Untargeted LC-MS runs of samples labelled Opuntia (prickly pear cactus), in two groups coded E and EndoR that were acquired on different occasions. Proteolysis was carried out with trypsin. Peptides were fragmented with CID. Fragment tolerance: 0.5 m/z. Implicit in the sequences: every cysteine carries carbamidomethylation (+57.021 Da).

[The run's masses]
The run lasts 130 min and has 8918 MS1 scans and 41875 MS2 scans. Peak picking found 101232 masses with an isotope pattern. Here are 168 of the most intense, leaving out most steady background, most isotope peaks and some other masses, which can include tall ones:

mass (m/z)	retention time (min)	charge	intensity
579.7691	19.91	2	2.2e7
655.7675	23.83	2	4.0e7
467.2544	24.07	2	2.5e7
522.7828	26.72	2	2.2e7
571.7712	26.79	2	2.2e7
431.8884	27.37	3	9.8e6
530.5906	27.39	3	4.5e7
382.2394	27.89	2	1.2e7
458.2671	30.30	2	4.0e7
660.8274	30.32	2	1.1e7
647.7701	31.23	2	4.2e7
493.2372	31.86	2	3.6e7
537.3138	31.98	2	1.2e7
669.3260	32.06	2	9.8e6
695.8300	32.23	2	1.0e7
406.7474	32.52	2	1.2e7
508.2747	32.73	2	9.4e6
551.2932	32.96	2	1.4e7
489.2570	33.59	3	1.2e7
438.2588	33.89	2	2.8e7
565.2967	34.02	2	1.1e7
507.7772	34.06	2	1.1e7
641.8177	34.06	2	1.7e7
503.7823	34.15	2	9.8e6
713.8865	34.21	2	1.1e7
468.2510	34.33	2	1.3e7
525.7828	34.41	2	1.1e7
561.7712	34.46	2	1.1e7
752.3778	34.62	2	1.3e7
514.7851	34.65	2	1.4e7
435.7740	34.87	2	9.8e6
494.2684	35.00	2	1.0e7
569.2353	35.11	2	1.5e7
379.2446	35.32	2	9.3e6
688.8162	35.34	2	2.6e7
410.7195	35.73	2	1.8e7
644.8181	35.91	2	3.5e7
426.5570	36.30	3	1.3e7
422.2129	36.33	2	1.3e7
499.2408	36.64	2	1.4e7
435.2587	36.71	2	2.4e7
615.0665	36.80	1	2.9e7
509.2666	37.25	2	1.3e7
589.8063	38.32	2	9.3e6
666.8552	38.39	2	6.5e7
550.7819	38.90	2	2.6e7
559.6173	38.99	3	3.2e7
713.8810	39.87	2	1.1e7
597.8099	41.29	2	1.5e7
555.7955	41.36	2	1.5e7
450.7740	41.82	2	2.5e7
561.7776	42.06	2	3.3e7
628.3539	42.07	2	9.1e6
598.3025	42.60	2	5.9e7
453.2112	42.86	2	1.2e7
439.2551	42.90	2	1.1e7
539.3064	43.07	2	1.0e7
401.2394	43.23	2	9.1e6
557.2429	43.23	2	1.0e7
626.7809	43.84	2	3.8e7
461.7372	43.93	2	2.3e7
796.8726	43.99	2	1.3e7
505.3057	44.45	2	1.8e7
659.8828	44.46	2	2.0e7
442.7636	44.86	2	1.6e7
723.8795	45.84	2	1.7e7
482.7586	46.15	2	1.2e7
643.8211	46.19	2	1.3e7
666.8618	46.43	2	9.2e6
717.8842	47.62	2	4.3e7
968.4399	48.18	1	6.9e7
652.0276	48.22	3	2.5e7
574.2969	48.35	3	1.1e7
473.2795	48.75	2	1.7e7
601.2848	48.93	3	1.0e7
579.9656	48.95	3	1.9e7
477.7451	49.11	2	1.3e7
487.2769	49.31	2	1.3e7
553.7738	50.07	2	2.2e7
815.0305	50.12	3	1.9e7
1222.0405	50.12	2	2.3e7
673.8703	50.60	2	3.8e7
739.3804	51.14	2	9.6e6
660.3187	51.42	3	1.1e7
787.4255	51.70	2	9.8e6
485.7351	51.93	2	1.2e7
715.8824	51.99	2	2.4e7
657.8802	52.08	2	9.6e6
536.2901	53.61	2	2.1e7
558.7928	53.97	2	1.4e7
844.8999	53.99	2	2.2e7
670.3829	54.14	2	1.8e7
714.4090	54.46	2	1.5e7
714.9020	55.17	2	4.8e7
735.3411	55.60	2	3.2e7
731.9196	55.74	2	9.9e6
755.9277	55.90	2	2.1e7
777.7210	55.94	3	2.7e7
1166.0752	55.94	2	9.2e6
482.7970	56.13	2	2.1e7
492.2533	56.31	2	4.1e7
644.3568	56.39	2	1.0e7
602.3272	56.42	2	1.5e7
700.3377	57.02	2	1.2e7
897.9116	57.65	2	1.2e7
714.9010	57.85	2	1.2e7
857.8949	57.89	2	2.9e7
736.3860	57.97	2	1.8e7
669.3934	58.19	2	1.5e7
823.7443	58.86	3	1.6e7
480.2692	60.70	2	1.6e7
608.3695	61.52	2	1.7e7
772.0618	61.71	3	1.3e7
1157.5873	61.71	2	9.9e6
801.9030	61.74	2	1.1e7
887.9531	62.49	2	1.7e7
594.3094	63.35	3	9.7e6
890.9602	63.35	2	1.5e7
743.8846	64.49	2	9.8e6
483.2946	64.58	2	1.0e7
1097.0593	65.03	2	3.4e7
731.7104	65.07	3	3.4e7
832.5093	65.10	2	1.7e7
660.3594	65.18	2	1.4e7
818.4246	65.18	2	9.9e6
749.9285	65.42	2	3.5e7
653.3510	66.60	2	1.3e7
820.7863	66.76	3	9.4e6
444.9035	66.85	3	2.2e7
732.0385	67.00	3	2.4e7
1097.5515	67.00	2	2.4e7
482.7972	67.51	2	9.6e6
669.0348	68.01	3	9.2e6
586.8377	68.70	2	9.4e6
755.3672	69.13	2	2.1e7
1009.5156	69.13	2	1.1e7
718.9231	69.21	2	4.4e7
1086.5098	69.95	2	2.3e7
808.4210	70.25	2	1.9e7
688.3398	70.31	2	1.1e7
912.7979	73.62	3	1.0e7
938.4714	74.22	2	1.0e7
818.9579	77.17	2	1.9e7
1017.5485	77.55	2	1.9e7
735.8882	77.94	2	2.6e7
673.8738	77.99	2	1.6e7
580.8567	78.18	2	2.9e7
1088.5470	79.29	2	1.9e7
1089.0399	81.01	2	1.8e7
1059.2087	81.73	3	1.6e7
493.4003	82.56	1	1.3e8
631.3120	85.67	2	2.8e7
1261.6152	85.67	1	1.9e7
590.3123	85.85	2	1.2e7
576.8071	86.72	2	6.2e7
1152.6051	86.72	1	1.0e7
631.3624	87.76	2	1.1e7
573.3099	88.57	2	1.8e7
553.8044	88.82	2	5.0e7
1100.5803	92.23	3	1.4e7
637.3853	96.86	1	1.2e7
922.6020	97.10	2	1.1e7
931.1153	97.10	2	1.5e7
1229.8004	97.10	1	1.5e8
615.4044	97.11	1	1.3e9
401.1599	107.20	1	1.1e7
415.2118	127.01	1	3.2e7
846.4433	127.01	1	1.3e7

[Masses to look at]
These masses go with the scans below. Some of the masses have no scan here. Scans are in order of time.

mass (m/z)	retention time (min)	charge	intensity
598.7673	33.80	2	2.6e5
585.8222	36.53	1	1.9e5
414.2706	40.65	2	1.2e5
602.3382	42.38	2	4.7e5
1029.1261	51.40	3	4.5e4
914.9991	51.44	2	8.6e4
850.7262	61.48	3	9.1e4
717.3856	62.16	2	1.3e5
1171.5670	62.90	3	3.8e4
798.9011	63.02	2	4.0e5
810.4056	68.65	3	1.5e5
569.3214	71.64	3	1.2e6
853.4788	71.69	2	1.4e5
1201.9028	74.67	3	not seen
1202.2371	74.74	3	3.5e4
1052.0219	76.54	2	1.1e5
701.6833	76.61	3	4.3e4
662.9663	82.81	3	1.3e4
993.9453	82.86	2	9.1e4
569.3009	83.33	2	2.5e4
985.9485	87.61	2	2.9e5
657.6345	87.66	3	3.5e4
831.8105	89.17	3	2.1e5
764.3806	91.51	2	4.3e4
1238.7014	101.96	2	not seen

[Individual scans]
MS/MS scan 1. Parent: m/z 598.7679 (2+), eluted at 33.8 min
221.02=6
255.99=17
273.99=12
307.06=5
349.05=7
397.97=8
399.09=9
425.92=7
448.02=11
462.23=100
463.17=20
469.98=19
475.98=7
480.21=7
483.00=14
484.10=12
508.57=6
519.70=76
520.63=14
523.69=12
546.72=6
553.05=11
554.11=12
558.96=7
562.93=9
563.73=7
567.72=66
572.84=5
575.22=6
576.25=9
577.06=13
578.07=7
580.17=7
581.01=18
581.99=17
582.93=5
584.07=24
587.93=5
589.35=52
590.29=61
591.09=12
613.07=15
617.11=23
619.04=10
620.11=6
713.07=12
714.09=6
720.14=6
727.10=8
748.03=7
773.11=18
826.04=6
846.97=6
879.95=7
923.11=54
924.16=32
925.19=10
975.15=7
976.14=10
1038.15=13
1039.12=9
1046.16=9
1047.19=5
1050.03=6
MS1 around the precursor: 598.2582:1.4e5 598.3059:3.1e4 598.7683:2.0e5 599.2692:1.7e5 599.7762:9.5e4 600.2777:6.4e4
Candidate: ASDPLENYCK (99%)
Assigned peaks: {"y2": 307.06, "y3": 469.98, "y4": 584.07, "y5": 713.07, "y7": 923.11, "y7 2+": 462.23, "y8": 1038.15, "y8 2+": 519.70, "b3": 273.99, "b5": 484.10, "b6": 613.07, "b7": 727.10, "y9-H2O 2+": 554.11, "b3-H2O": 255.99, "p-H2O 2+": 589.35, "y5 isotope": 714.09, "y7 isotope": 924.16, "y8 isotope": 1039.12}

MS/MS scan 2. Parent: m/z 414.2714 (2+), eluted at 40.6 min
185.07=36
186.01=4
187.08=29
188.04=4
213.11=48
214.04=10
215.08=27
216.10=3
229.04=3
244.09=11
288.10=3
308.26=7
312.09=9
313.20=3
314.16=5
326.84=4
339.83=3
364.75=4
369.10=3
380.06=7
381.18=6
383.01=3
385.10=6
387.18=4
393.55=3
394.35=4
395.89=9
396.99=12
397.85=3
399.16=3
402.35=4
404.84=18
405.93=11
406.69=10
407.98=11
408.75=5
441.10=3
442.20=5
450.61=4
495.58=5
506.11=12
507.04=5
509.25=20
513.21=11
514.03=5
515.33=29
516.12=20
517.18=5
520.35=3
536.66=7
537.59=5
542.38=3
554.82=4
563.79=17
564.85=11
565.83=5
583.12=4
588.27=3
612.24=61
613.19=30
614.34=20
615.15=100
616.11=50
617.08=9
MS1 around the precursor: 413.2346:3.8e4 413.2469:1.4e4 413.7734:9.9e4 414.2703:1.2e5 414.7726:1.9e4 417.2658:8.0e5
Candidate: VIVEVLR (45%)
Assigned peaks: {"y2": 288.10, "y3": 387.18, "y5": 615.15, "b2": 213.11, "b3": 312.09, "b4": 441.10, "a2": 185.07, "y5 isotope": 616.11}

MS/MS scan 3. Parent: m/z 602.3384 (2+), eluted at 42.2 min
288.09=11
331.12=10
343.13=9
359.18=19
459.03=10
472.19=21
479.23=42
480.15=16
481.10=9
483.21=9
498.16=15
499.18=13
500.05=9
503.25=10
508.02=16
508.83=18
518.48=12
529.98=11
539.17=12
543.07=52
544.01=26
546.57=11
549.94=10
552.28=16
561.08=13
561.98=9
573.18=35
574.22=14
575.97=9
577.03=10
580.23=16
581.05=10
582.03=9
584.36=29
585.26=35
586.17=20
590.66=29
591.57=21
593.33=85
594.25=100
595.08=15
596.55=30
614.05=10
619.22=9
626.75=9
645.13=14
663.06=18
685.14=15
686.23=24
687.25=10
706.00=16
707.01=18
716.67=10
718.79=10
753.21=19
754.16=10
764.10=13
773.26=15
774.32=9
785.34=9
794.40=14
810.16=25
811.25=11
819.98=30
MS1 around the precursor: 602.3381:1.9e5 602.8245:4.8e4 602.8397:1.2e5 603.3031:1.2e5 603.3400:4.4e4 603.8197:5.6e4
Candidate: STAGNSITLAIR (99%)
Assigned peaks: {"y2": 288.09, "y3": 359.18, "y4": 472.19, "y5": 573.18, "y6": 686.23, "y7": 773.26, "p-H2O 2+": 593.33, "p-NH3 2+": 594.25, "y5 isotope": 574.22, "y6 isotope": 687.25, "y7 isotope": 774.32}

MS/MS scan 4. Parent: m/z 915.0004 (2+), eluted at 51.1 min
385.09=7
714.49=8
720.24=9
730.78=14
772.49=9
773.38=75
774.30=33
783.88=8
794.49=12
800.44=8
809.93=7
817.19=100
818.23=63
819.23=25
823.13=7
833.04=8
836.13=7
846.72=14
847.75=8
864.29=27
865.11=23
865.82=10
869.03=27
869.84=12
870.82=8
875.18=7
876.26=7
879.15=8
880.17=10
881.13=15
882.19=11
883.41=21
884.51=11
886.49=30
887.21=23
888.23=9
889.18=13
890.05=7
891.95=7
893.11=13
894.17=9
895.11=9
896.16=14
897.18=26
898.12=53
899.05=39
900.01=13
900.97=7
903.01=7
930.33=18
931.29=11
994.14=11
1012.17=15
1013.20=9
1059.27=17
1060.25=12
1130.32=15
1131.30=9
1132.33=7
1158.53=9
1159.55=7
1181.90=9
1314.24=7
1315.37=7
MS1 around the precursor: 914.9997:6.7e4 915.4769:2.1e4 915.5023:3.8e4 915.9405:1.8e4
Candidate: SAQDIALAELPPTHPIR (99%)
Assigned peaks: {"y3": 385.09, "y6": 720.24, "y7": 817.19, "y8": 930.33, "y9": 1059.27, "y10": 1130.32, "b10": 1012.17, "b9-H2O": 881.13, "y7 isotope": 818.23, "y8 isotope": 931.29, "b10 isotope": 1013.20, "y9 isotope": 1060.25, "y10 isotope": 1131.30}

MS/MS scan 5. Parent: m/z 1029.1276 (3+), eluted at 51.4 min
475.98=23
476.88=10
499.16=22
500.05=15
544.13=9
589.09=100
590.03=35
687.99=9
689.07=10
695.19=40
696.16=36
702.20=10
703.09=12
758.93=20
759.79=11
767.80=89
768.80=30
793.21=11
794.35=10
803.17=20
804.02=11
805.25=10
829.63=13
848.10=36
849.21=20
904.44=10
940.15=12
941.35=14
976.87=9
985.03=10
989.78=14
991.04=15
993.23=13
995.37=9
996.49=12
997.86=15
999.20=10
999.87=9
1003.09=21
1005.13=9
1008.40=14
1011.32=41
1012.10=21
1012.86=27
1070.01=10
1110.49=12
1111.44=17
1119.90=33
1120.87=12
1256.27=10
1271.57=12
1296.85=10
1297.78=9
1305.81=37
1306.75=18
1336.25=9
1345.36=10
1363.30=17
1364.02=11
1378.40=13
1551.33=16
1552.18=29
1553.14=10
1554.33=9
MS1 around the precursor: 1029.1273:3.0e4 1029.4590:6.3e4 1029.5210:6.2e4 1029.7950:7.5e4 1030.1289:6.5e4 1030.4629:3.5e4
Candidate: SSGVNVQYYEHESAPTGTCAVCIVDGER (90%)
Assigned peaks: {"y4": 475.98, "y6": 687.99, "y7": 848.10, "y12": 1336.25, "y14 2+": 767.80, "y15 2+": 803.17, "y22 2+": 1271.57, "y24 2+": 1378.40, "b6": 544.13, "b14": 1551.33, "b20 2+": 1070.01, "b21 2+": 1119.90, "b23 2+": 1256.27, "b24 2+": 1305.81, "b25 2+": 1363.30, "y4 isotope": 476.88, "y7 isotope": 849.21}

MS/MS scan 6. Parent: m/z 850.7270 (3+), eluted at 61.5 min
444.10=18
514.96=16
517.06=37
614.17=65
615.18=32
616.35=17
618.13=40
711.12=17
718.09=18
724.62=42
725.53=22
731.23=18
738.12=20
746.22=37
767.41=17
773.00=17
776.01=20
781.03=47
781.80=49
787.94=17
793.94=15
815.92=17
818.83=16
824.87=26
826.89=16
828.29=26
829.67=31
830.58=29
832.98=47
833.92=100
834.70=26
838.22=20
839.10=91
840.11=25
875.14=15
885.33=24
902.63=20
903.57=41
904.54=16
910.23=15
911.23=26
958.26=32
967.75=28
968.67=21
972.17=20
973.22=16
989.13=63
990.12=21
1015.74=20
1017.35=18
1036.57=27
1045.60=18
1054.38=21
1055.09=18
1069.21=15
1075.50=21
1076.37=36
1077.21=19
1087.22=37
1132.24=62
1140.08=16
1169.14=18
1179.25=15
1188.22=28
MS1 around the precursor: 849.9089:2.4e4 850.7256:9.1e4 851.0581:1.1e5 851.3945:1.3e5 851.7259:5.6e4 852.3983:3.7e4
Candidate: ATNIDDVDKTMDEINEQTDNLR (99%)
Assigned peaks: {"y4": 517.06, "y5": 618.13, "y6": 746.22, "y7": 875.14, "y8": 989.13, "y15 2+": 911.23, "y18 2+": 1076.37, "b5": 514.96, "b13 2+": 724.62, "b14 2+": 781.80, "b15 2+": 838.22, "b18 2+": 1017.35, "b7-H2O": 711.12, "y19 2+ or b20 2+": 1132.24, "y8 isotope": 990.12}

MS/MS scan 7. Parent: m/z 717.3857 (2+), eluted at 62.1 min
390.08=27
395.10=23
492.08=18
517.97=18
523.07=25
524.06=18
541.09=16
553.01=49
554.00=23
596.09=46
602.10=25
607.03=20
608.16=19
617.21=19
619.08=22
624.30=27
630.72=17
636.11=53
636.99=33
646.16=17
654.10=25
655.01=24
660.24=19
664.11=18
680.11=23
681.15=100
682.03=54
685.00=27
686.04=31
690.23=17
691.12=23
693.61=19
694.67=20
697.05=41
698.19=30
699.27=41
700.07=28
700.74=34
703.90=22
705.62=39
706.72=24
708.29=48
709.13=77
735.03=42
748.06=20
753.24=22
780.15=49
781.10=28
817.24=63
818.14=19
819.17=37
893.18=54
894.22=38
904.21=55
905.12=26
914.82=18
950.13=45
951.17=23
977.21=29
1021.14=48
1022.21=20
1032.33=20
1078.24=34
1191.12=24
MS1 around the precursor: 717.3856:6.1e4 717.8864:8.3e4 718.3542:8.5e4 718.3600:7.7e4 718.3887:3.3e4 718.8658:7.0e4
Candidate: EGLLQLVQYNEK (99%)
Assigned peaks: {"y3": 390.08, "y4": 553.01, "y5": 681.15, "y6": 780.15, "y7": 893.18, "y8": 1021.14, "y10 2+": 624.30, "b5": 541.09, "b6": 654.10, "b7": 753.24, "y5-NH3": 664.11, "b4-H2O": 395.10, "b5-H2O": 523.07, "p-H2O 2+": 708.29, "y4 isotope": 554.00, "y5 isotope": 682.03, "y6 isotope": 781.10, "y7 isotope": 894.22, "y8 isotope": 1022.21}

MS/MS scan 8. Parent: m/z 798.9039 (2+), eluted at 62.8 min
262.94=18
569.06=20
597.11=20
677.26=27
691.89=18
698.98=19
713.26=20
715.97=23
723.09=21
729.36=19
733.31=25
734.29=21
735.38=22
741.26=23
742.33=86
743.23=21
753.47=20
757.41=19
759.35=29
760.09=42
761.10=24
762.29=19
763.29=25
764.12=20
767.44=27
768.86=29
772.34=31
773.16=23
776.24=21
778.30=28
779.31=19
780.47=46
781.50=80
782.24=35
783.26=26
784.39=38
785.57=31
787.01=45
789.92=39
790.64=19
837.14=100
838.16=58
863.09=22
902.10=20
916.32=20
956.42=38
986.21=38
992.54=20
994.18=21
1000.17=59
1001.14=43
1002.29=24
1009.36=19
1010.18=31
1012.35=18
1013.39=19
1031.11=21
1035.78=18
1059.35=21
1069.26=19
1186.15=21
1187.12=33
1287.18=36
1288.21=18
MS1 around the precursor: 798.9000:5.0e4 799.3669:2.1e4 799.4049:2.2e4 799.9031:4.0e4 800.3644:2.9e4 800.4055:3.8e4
Candidate: LPVTWYPEDYVSK (98%)
Assigned peaks: {"y7": 837.14, "y8": 1000.17, "y9": 1186.15, "y10": 1287.18, "y12 2+": 742.33, "b5": 597.11, "b6": 760.09, "b8": 986.21, "y6-NH3": 723.09, "a5": 569.06, "p-H2O 2+": 789.92, "b6 isotope": 761.10, "y7 isotope": 838.16, "y8 isotope": 1001.14, "y10 isotope": 1288.21}

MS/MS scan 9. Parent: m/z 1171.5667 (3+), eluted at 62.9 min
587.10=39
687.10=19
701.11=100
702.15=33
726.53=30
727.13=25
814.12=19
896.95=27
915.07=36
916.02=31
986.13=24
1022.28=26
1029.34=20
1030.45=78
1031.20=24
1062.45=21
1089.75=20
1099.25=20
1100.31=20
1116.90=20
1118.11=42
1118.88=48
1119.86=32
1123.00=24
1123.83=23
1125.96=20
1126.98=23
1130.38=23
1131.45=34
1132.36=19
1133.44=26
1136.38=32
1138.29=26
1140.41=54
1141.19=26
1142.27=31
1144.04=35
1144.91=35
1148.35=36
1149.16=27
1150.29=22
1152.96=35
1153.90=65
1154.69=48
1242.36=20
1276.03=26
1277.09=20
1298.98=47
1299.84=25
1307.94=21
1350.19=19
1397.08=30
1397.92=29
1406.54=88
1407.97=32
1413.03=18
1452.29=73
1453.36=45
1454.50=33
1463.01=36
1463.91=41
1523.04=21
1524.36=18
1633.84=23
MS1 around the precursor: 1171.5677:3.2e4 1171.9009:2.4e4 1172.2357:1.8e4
Candidate: KADEN(+0.98)GAPITYDPSLTDGAAAPQQALTLNPEDAR at M+1 (85%)
Assigned peaks: {"y5": 587.10, "y6": 701.11, "y7": 814.12, "y8": 915.07, "y10": 1099.25, "y13": 1452.29, "y22 2+": 1118.88, "y25 2+": 1307.94, "y27 2+": 1413.03, "b7": 687.10, "b21 2+": 1030.45, "b25 2+": 1242.36, "b26 2+": 1298.98, "b28 2+": 1406.54, "b29 2+": 1463.01, "b32 2+": 1633.84, "y6 isotope": 702.15, "y13 isotope": 1453.36}

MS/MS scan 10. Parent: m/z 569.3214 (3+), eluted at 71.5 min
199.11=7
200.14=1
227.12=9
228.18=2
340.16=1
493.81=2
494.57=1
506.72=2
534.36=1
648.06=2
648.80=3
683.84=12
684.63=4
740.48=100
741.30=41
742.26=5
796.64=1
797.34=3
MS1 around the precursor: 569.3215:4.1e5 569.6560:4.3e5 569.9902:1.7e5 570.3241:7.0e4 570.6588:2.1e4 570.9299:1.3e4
Candidate: LILADIQDDLGHALAK (90%)
Assigned peaks: {"y12 2+": 648.80, "y13 2+": 683.84, "y14 2+": 740.48, "y15 2+": 797.34, "b2": 227.12, "a2": 199.11}

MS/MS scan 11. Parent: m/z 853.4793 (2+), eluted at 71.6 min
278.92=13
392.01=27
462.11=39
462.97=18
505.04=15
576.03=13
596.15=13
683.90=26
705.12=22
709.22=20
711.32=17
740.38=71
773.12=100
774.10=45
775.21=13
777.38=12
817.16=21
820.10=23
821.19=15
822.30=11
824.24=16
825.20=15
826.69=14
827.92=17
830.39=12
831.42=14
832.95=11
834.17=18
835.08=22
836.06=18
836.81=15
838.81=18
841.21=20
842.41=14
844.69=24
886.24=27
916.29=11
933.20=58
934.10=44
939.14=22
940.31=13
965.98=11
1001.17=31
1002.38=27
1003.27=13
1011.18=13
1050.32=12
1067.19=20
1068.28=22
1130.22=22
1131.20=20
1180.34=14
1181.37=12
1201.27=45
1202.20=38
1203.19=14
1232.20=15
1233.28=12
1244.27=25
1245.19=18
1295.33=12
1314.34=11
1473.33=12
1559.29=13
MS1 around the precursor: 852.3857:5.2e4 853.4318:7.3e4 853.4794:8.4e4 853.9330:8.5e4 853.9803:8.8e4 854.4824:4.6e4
Candidate: LILADIQDDLGHALAK (99%)
Assigned peaks: {"y6": 596.15, "y7": 709.22, "y8": 824.24, "y13 2+": 683.90, "y14 2+": 740.38, "p-H2O 2+": 844.69}

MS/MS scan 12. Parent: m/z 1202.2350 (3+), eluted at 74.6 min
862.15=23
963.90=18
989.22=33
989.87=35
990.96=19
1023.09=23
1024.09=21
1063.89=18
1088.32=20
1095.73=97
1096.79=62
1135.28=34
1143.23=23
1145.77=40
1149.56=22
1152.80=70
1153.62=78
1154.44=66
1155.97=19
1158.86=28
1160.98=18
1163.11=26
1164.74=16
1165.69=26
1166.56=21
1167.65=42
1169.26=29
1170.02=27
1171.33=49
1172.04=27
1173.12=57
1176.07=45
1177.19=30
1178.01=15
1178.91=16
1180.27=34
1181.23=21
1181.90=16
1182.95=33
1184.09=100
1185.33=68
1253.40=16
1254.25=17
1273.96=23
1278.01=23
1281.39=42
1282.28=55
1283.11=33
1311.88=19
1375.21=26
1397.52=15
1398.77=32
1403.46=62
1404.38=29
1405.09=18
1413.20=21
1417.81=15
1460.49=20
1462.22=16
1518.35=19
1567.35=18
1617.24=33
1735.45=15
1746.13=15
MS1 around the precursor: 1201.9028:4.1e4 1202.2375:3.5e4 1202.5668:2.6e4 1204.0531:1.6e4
Candidate: TVAVVVLDGWGEADPDPYN(+0.98)CIHVADTPTM(+15.99)DSLK at M+2 (35%) / TVAVVVLDGWGEADPDPYNCIHVADTPTM(+15.99)DSLK at M+3 (15%)
The extra dalton could be deamidation or an isotope peak.
Assigned peaks for the leading candidate: {"y17 2+": 989.87, "y20 2+": 1153.62, "y22 2+": 1253.40, "y23 2+": 1282.28, "y24 2+": 1375.21, "y25 2+": 1403.46, "y28 2+": 1567.35, "b26 2+": 1398.77}

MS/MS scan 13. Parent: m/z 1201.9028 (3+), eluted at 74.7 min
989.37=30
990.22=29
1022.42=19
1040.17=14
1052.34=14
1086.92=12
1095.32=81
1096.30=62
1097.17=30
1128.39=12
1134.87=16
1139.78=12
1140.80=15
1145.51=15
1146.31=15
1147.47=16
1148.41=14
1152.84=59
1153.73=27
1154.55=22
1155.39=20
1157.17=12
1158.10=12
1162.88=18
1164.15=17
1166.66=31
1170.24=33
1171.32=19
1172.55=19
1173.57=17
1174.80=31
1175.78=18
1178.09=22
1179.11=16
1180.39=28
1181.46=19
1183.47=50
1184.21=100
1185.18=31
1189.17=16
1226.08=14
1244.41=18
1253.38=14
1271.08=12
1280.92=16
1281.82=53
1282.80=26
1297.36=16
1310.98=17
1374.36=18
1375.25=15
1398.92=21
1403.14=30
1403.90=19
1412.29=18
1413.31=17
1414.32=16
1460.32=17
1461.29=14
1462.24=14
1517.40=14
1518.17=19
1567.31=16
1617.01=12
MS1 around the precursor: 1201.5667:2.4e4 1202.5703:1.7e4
Candidate: TVAVVVLDGWGEADPDPYNCIHVADTPTM(+15.99)DSLK at M+2 (50%)
Assigned peaks: {"y17 2+": 989.37, "y19 2+": 1095.32, "y20 2+": 1152.84, "y22 2+": 1253.38, "y23 2+": 1281.82, "y25 2+": 1403.14, "y27 2+": 1517.40}

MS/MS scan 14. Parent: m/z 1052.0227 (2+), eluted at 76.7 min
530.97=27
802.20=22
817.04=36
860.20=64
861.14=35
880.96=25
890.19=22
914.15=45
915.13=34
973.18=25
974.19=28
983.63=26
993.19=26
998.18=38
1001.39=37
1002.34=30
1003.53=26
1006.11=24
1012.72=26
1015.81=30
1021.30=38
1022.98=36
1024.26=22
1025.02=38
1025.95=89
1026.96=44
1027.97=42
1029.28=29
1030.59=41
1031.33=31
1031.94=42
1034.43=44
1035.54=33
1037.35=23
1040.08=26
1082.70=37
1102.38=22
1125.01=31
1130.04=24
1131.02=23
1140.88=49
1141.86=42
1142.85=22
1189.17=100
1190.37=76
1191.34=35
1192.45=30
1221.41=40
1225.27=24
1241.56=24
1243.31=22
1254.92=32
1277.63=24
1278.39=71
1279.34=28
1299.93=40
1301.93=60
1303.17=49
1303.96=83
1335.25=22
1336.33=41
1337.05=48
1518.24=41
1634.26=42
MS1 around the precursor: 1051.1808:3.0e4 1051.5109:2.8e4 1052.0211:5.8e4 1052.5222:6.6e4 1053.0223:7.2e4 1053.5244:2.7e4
Candidate: GGLEIDTDISEIEAEDGLVK (90%)
Assigned peaks: {"y5": 530.97, "y8": 860.20, "y9": 973.18, "y10": 1102.38, "y11": 1189.17, "b9": 914.15, "b10": 1001.39, "b12": 1243.31, "b12-H2O": 1225.27, "y8 isotope": 861.14, "b9 isotope": 915.13, "b10 isotope": 1002.34}

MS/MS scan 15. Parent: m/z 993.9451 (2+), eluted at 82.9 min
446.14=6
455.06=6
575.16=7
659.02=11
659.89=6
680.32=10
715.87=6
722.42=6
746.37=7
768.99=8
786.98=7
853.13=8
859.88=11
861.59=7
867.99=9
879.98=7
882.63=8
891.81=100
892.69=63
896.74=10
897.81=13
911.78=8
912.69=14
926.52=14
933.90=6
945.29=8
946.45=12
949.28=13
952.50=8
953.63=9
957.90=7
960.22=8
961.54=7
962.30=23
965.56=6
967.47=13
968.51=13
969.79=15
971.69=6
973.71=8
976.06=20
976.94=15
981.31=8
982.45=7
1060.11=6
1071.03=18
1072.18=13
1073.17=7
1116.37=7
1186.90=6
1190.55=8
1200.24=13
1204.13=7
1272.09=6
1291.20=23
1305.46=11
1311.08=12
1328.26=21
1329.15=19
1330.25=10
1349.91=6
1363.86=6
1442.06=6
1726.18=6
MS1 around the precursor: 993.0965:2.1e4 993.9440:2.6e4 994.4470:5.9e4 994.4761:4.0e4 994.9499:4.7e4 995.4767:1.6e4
Candidate: GFPDELGAEAM(+15.99)MFEALDK (90%) / GFPDELGAEAMM(+15.99)FEALDK (10%)
Same sequence; the site is what is uncertain.
Assigned peaks for the leading candidate: {"y4": 446.14, "y5": 575.16, "y7": 853.13, "y9": 1071.03, "y10": 1200.24, "y12": 1328.26, "y16 2+": 891.81, "b6": 659.02, "b8": 786.98, "b8-H2O": 768.99, "b11-H2O": 1116.37, "y9 isotope": 1072.18, "y12 isotope": 1329.15}

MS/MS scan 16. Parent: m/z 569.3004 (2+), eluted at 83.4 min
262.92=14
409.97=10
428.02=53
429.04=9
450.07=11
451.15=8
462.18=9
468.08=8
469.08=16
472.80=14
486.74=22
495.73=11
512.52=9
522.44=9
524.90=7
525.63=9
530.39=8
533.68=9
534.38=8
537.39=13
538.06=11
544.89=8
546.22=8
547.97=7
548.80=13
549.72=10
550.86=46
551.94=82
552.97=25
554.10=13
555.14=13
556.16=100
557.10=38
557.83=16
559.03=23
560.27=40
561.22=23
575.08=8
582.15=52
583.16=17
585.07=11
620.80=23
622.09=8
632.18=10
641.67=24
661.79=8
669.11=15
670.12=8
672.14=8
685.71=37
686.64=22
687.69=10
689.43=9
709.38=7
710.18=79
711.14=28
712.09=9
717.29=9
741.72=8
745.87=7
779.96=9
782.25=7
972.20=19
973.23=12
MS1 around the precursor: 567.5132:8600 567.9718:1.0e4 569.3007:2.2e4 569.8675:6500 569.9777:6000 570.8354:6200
Candidate: VQQLLQDFF (95%)
Assigned peaks: {"y3": 428.02, "y4": 556.16, "y5": 669.11, "y6": 782.25, "b4": 469.08, "b5": 582.15, "b6": 710.18, "y3-H2O": 409.97, "y4-H2O": 538.06, "p-H2O 2+": 560.27, "y3 isotope": 429.04, "y4 isotope": 557.10, "b5 isotope": 583.16, "y5 isotope": 670.12, "b6 isotope": 711.14}

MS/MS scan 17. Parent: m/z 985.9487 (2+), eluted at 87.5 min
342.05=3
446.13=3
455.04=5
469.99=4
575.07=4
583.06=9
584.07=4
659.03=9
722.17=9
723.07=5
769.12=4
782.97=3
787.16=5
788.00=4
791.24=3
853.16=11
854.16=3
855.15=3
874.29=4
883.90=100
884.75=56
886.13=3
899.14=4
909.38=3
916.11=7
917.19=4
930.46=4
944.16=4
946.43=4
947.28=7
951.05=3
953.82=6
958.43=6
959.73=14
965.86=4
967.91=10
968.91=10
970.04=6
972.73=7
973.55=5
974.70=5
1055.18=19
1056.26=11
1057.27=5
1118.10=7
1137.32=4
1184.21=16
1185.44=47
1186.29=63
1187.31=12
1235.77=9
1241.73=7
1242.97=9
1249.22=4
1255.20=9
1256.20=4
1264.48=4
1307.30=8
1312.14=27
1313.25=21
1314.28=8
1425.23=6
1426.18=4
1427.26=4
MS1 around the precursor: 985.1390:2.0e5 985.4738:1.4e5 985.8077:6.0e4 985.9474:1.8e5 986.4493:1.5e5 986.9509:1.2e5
Relative to scan 15, the neutral mass is about 15.99 Da lighter. Recurring here: scan 15's b6, b8, y4, y5 and y7. Moved by the same mass, divided by the ion's charge: that scan's y9 to 1055.18, y10 to 1184.21, y12 to 1312.14, y16 2+ to 883.90.
Candidate: GFPDELGAEAMMFEALDK (99%)
Assigned peaks: {"y4": 446.13, "y5": 575.07, "y6": 722.17, "y7": 853.16, "y9": 1055.18, "y10": 1184.21, "y11": 1255.20, "y12": 1312.14, "y16 2+": 883.90, "b6": 659.03, "b8": 787.16, "b9": 916.11, "b11": 1118.10, "b12": 1249.22, "b8-H2O": 769.12, "y6 isotope": 723.07, "y7 isotope": 854.16, "b9 isotope": 917.19, "y9 isotope": 1056.26, "y11 isotope": 1256.20, "y12 isotope": 1313.25}

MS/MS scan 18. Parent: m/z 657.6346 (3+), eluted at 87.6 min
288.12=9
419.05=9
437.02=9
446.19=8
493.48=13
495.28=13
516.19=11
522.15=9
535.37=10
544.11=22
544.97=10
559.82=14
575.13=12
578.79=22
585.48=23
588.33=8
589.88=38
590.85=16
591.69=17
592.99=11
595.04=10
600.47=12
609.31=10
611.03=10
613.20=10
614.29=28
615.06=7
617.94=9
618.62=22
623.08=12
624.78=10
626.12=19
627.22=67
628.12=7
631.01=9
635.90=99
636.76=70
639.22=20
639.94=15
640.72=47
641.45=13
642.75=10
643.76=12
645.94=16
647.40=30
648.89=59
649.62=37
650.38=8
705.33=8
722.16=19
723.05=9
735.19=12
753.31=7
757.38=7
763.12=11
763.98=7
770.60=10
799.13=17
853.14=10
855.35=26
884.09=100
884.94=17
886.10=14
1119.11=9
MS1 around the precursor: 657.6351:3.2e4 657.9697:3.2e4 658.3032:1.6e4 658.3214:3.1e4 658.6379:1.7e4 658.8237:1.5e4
The same neutral mass as scan 17, at another charge and at about the same time. Recurring here: scan 17's y4, y5 and y16 2+.
Candidate: GFPDELGAEAMMFEALDK (90%)
Assigned peaks: {"y4": 446.19, "y5": 575.13, "y10 2+": 592.99, "y16 2+": 884.09, "b11 2+": 559.82, "b15 2+": 799.13, "b16 2+": 855.35, "y6-NH3": 705.33}

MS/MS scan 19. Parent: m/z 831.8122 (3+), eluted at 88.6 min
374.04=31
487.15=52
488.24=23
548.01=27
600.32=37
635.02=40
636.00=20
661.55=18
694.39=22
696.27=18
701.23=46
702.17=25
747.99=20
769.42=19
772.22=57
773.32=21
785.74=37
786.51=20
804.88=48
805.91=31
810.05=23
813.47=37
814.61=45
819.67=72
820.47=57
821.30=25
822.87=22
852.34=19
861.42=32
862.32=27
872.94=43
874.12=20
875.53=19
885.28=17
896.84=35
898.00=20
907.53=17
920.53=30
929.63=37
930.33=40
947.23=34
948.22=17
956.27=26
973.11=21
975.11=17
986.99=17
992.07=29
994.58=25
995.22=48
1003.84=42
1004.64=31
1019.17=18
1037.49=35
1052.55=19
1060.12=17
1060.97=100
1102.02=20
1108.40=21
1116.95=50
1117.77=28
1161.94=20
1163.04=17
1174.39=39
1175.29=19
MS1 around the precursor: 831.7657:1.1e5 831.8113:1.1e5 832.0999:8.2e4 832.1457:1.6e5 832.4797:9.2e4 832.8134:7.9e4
Candidate: QKPLLIVAEDVDSEALATLILNK (99%)
Assigned peaks: {"y3": 374.04, "y4": 487.15, "y5": 600.32, "y6": 701.23, "y7": 772.22, "y8": 885.28, "y9": 956.27, "b12 2+": 661.55, "b14 2+": 769.42, "b15 2+": 804.88, "b16 2+": 861.42, "b17 2+": 896.84, "b18 2+": 947.23, "b19 2+": 1003.84, "b20 2+": 1060.97, "b21 2+": 1116.95, "b22 2+": 1174.39, "b16-H2O 2+": 852.34, "y4 isotope": 488.24, "y6 isotope": 702.17, "y7 isotope": 773.32}

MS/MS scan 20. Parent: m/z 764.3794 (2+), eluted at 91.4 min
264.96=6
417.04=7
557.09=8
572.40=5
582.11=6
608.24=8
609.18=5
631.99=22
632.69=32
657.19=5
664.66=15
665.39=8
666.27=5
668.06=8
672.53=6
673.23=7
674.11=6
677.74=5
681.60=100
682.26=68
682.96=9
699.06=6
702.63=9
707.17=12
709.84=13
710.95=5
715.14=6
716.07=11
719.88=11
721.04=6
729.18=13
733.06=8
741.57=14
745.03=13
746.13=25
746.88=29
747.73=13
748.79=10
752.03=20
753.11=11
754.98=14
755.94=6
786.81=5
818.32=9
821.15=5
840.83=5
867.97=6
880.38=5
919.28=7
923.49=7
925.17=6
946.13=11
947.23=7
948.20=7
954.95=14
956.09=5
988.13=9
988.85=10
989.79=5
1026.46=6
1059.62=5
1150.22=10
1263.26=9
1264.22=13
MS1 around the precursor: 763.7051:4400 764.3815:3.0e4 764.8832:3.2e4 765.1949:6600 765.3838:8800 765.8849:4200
Candidate: LADSCTGLQGFLVF (45%)
Assigned peaks: {"y2": 264.96, "y8": 880.38, "b8": 818.32}

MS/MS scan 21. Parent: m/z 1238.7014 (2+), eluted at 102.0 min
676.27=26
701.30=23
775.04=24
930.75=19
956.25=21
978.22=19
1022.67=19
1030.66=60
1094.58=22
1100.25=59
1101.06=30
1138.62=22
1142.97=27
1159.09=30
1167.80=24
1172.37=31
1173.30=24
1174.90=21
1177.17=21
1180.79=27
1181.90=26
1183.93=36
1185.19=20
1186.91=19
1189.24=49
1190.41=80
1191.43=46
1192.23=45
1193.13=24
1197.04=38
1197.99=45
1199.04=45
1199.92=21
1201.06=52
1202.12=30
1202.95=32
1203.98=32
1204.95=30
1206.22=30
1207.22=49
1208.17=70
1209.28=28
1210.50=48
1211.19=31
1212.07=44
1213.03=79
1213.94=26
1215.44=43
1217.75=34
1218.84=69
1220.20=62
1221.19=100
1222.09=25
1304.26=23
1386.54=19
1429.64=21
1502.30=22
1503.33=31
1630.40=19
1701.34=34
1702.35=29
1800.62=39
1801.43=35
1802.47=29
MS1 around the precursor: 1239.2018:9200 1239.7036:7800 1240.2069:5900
Candidate: (-17.03)-QKPLLIVAEDVDSEALATLILNK (90%)
Assigned peaks: {"y6": 701.30, "y9": 956.25, "y11": 1172.37, "y13": 1386.54, "y15": 1630.40, "y17": 1800.62, "b6": 676.27, "b7": 775.04, "b11": 1189.24, "b12": 1304.26, "y11 isotope": 1173.30, "y17 isotope": 1801.43}

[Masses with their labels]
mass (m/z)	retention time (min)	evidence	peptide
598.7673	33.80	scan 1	ASDPLENYCK
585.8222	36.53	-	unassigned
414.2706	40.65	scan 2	VIVEVLR (only a guess)
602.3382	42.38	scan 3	STAGNSITLAIR
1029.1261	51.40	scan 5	SSGVNVQYYEHESAPTGTCAVCIVDGER
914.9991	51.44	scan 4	SAQDIALAELPPTHPIR
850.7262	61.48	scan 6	ATNIDDVDKTMDEINEQTDNLR
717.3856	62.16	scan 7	EGLLQLVQYNEK
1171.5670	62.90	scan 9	KADEN(+0.98)GAPITYDPSLTDGAAAPQQALTLNPEDAR at M+1
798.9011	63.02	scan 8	LPVTWYPEDYVSK
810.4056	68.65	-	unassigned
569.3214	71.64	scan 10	LILADIQDDLGHALAK
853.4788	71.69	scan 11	LILADIQDDLGHALAK
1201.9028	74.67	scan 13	TVAVVVLDGWGEADPDPYNCIHVADTPTM(+15.99)DSLK at M+2 (uncertain)
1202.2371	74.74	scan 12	TVAVVVLDGWGEADPDPYN(+0.98)CIHVADTPTM(+15.99)DSLK at M+2 (only a guess)
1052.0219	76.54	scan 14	GGLEIDTDISEIEAEDGLVK
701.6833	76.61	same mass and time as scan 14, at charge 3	GGLEIDTDISEIEAEDGLVK
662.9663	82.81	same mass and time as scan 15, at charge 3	GFPDELGAEAM(+15.99)MFEALDK (site uncertain)
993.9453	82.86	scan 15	GFPDELGAEAM(+15.99)MFEALDK (site uncertain)
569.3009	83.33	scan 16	VQQLLQDFF
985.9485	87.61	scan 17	GFPDELGAEAMMFEALDK
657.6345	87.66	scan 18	GFPDELGAEAMMFEALDK
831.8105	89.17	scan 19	QKPLLIVAEDVDSEALATLILNK
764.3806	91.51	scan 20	LADSCTGLQGFLVF (only a guess)
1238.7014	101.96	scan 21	(-17.03)-QKPLLIVAEDVDSEALATLILNK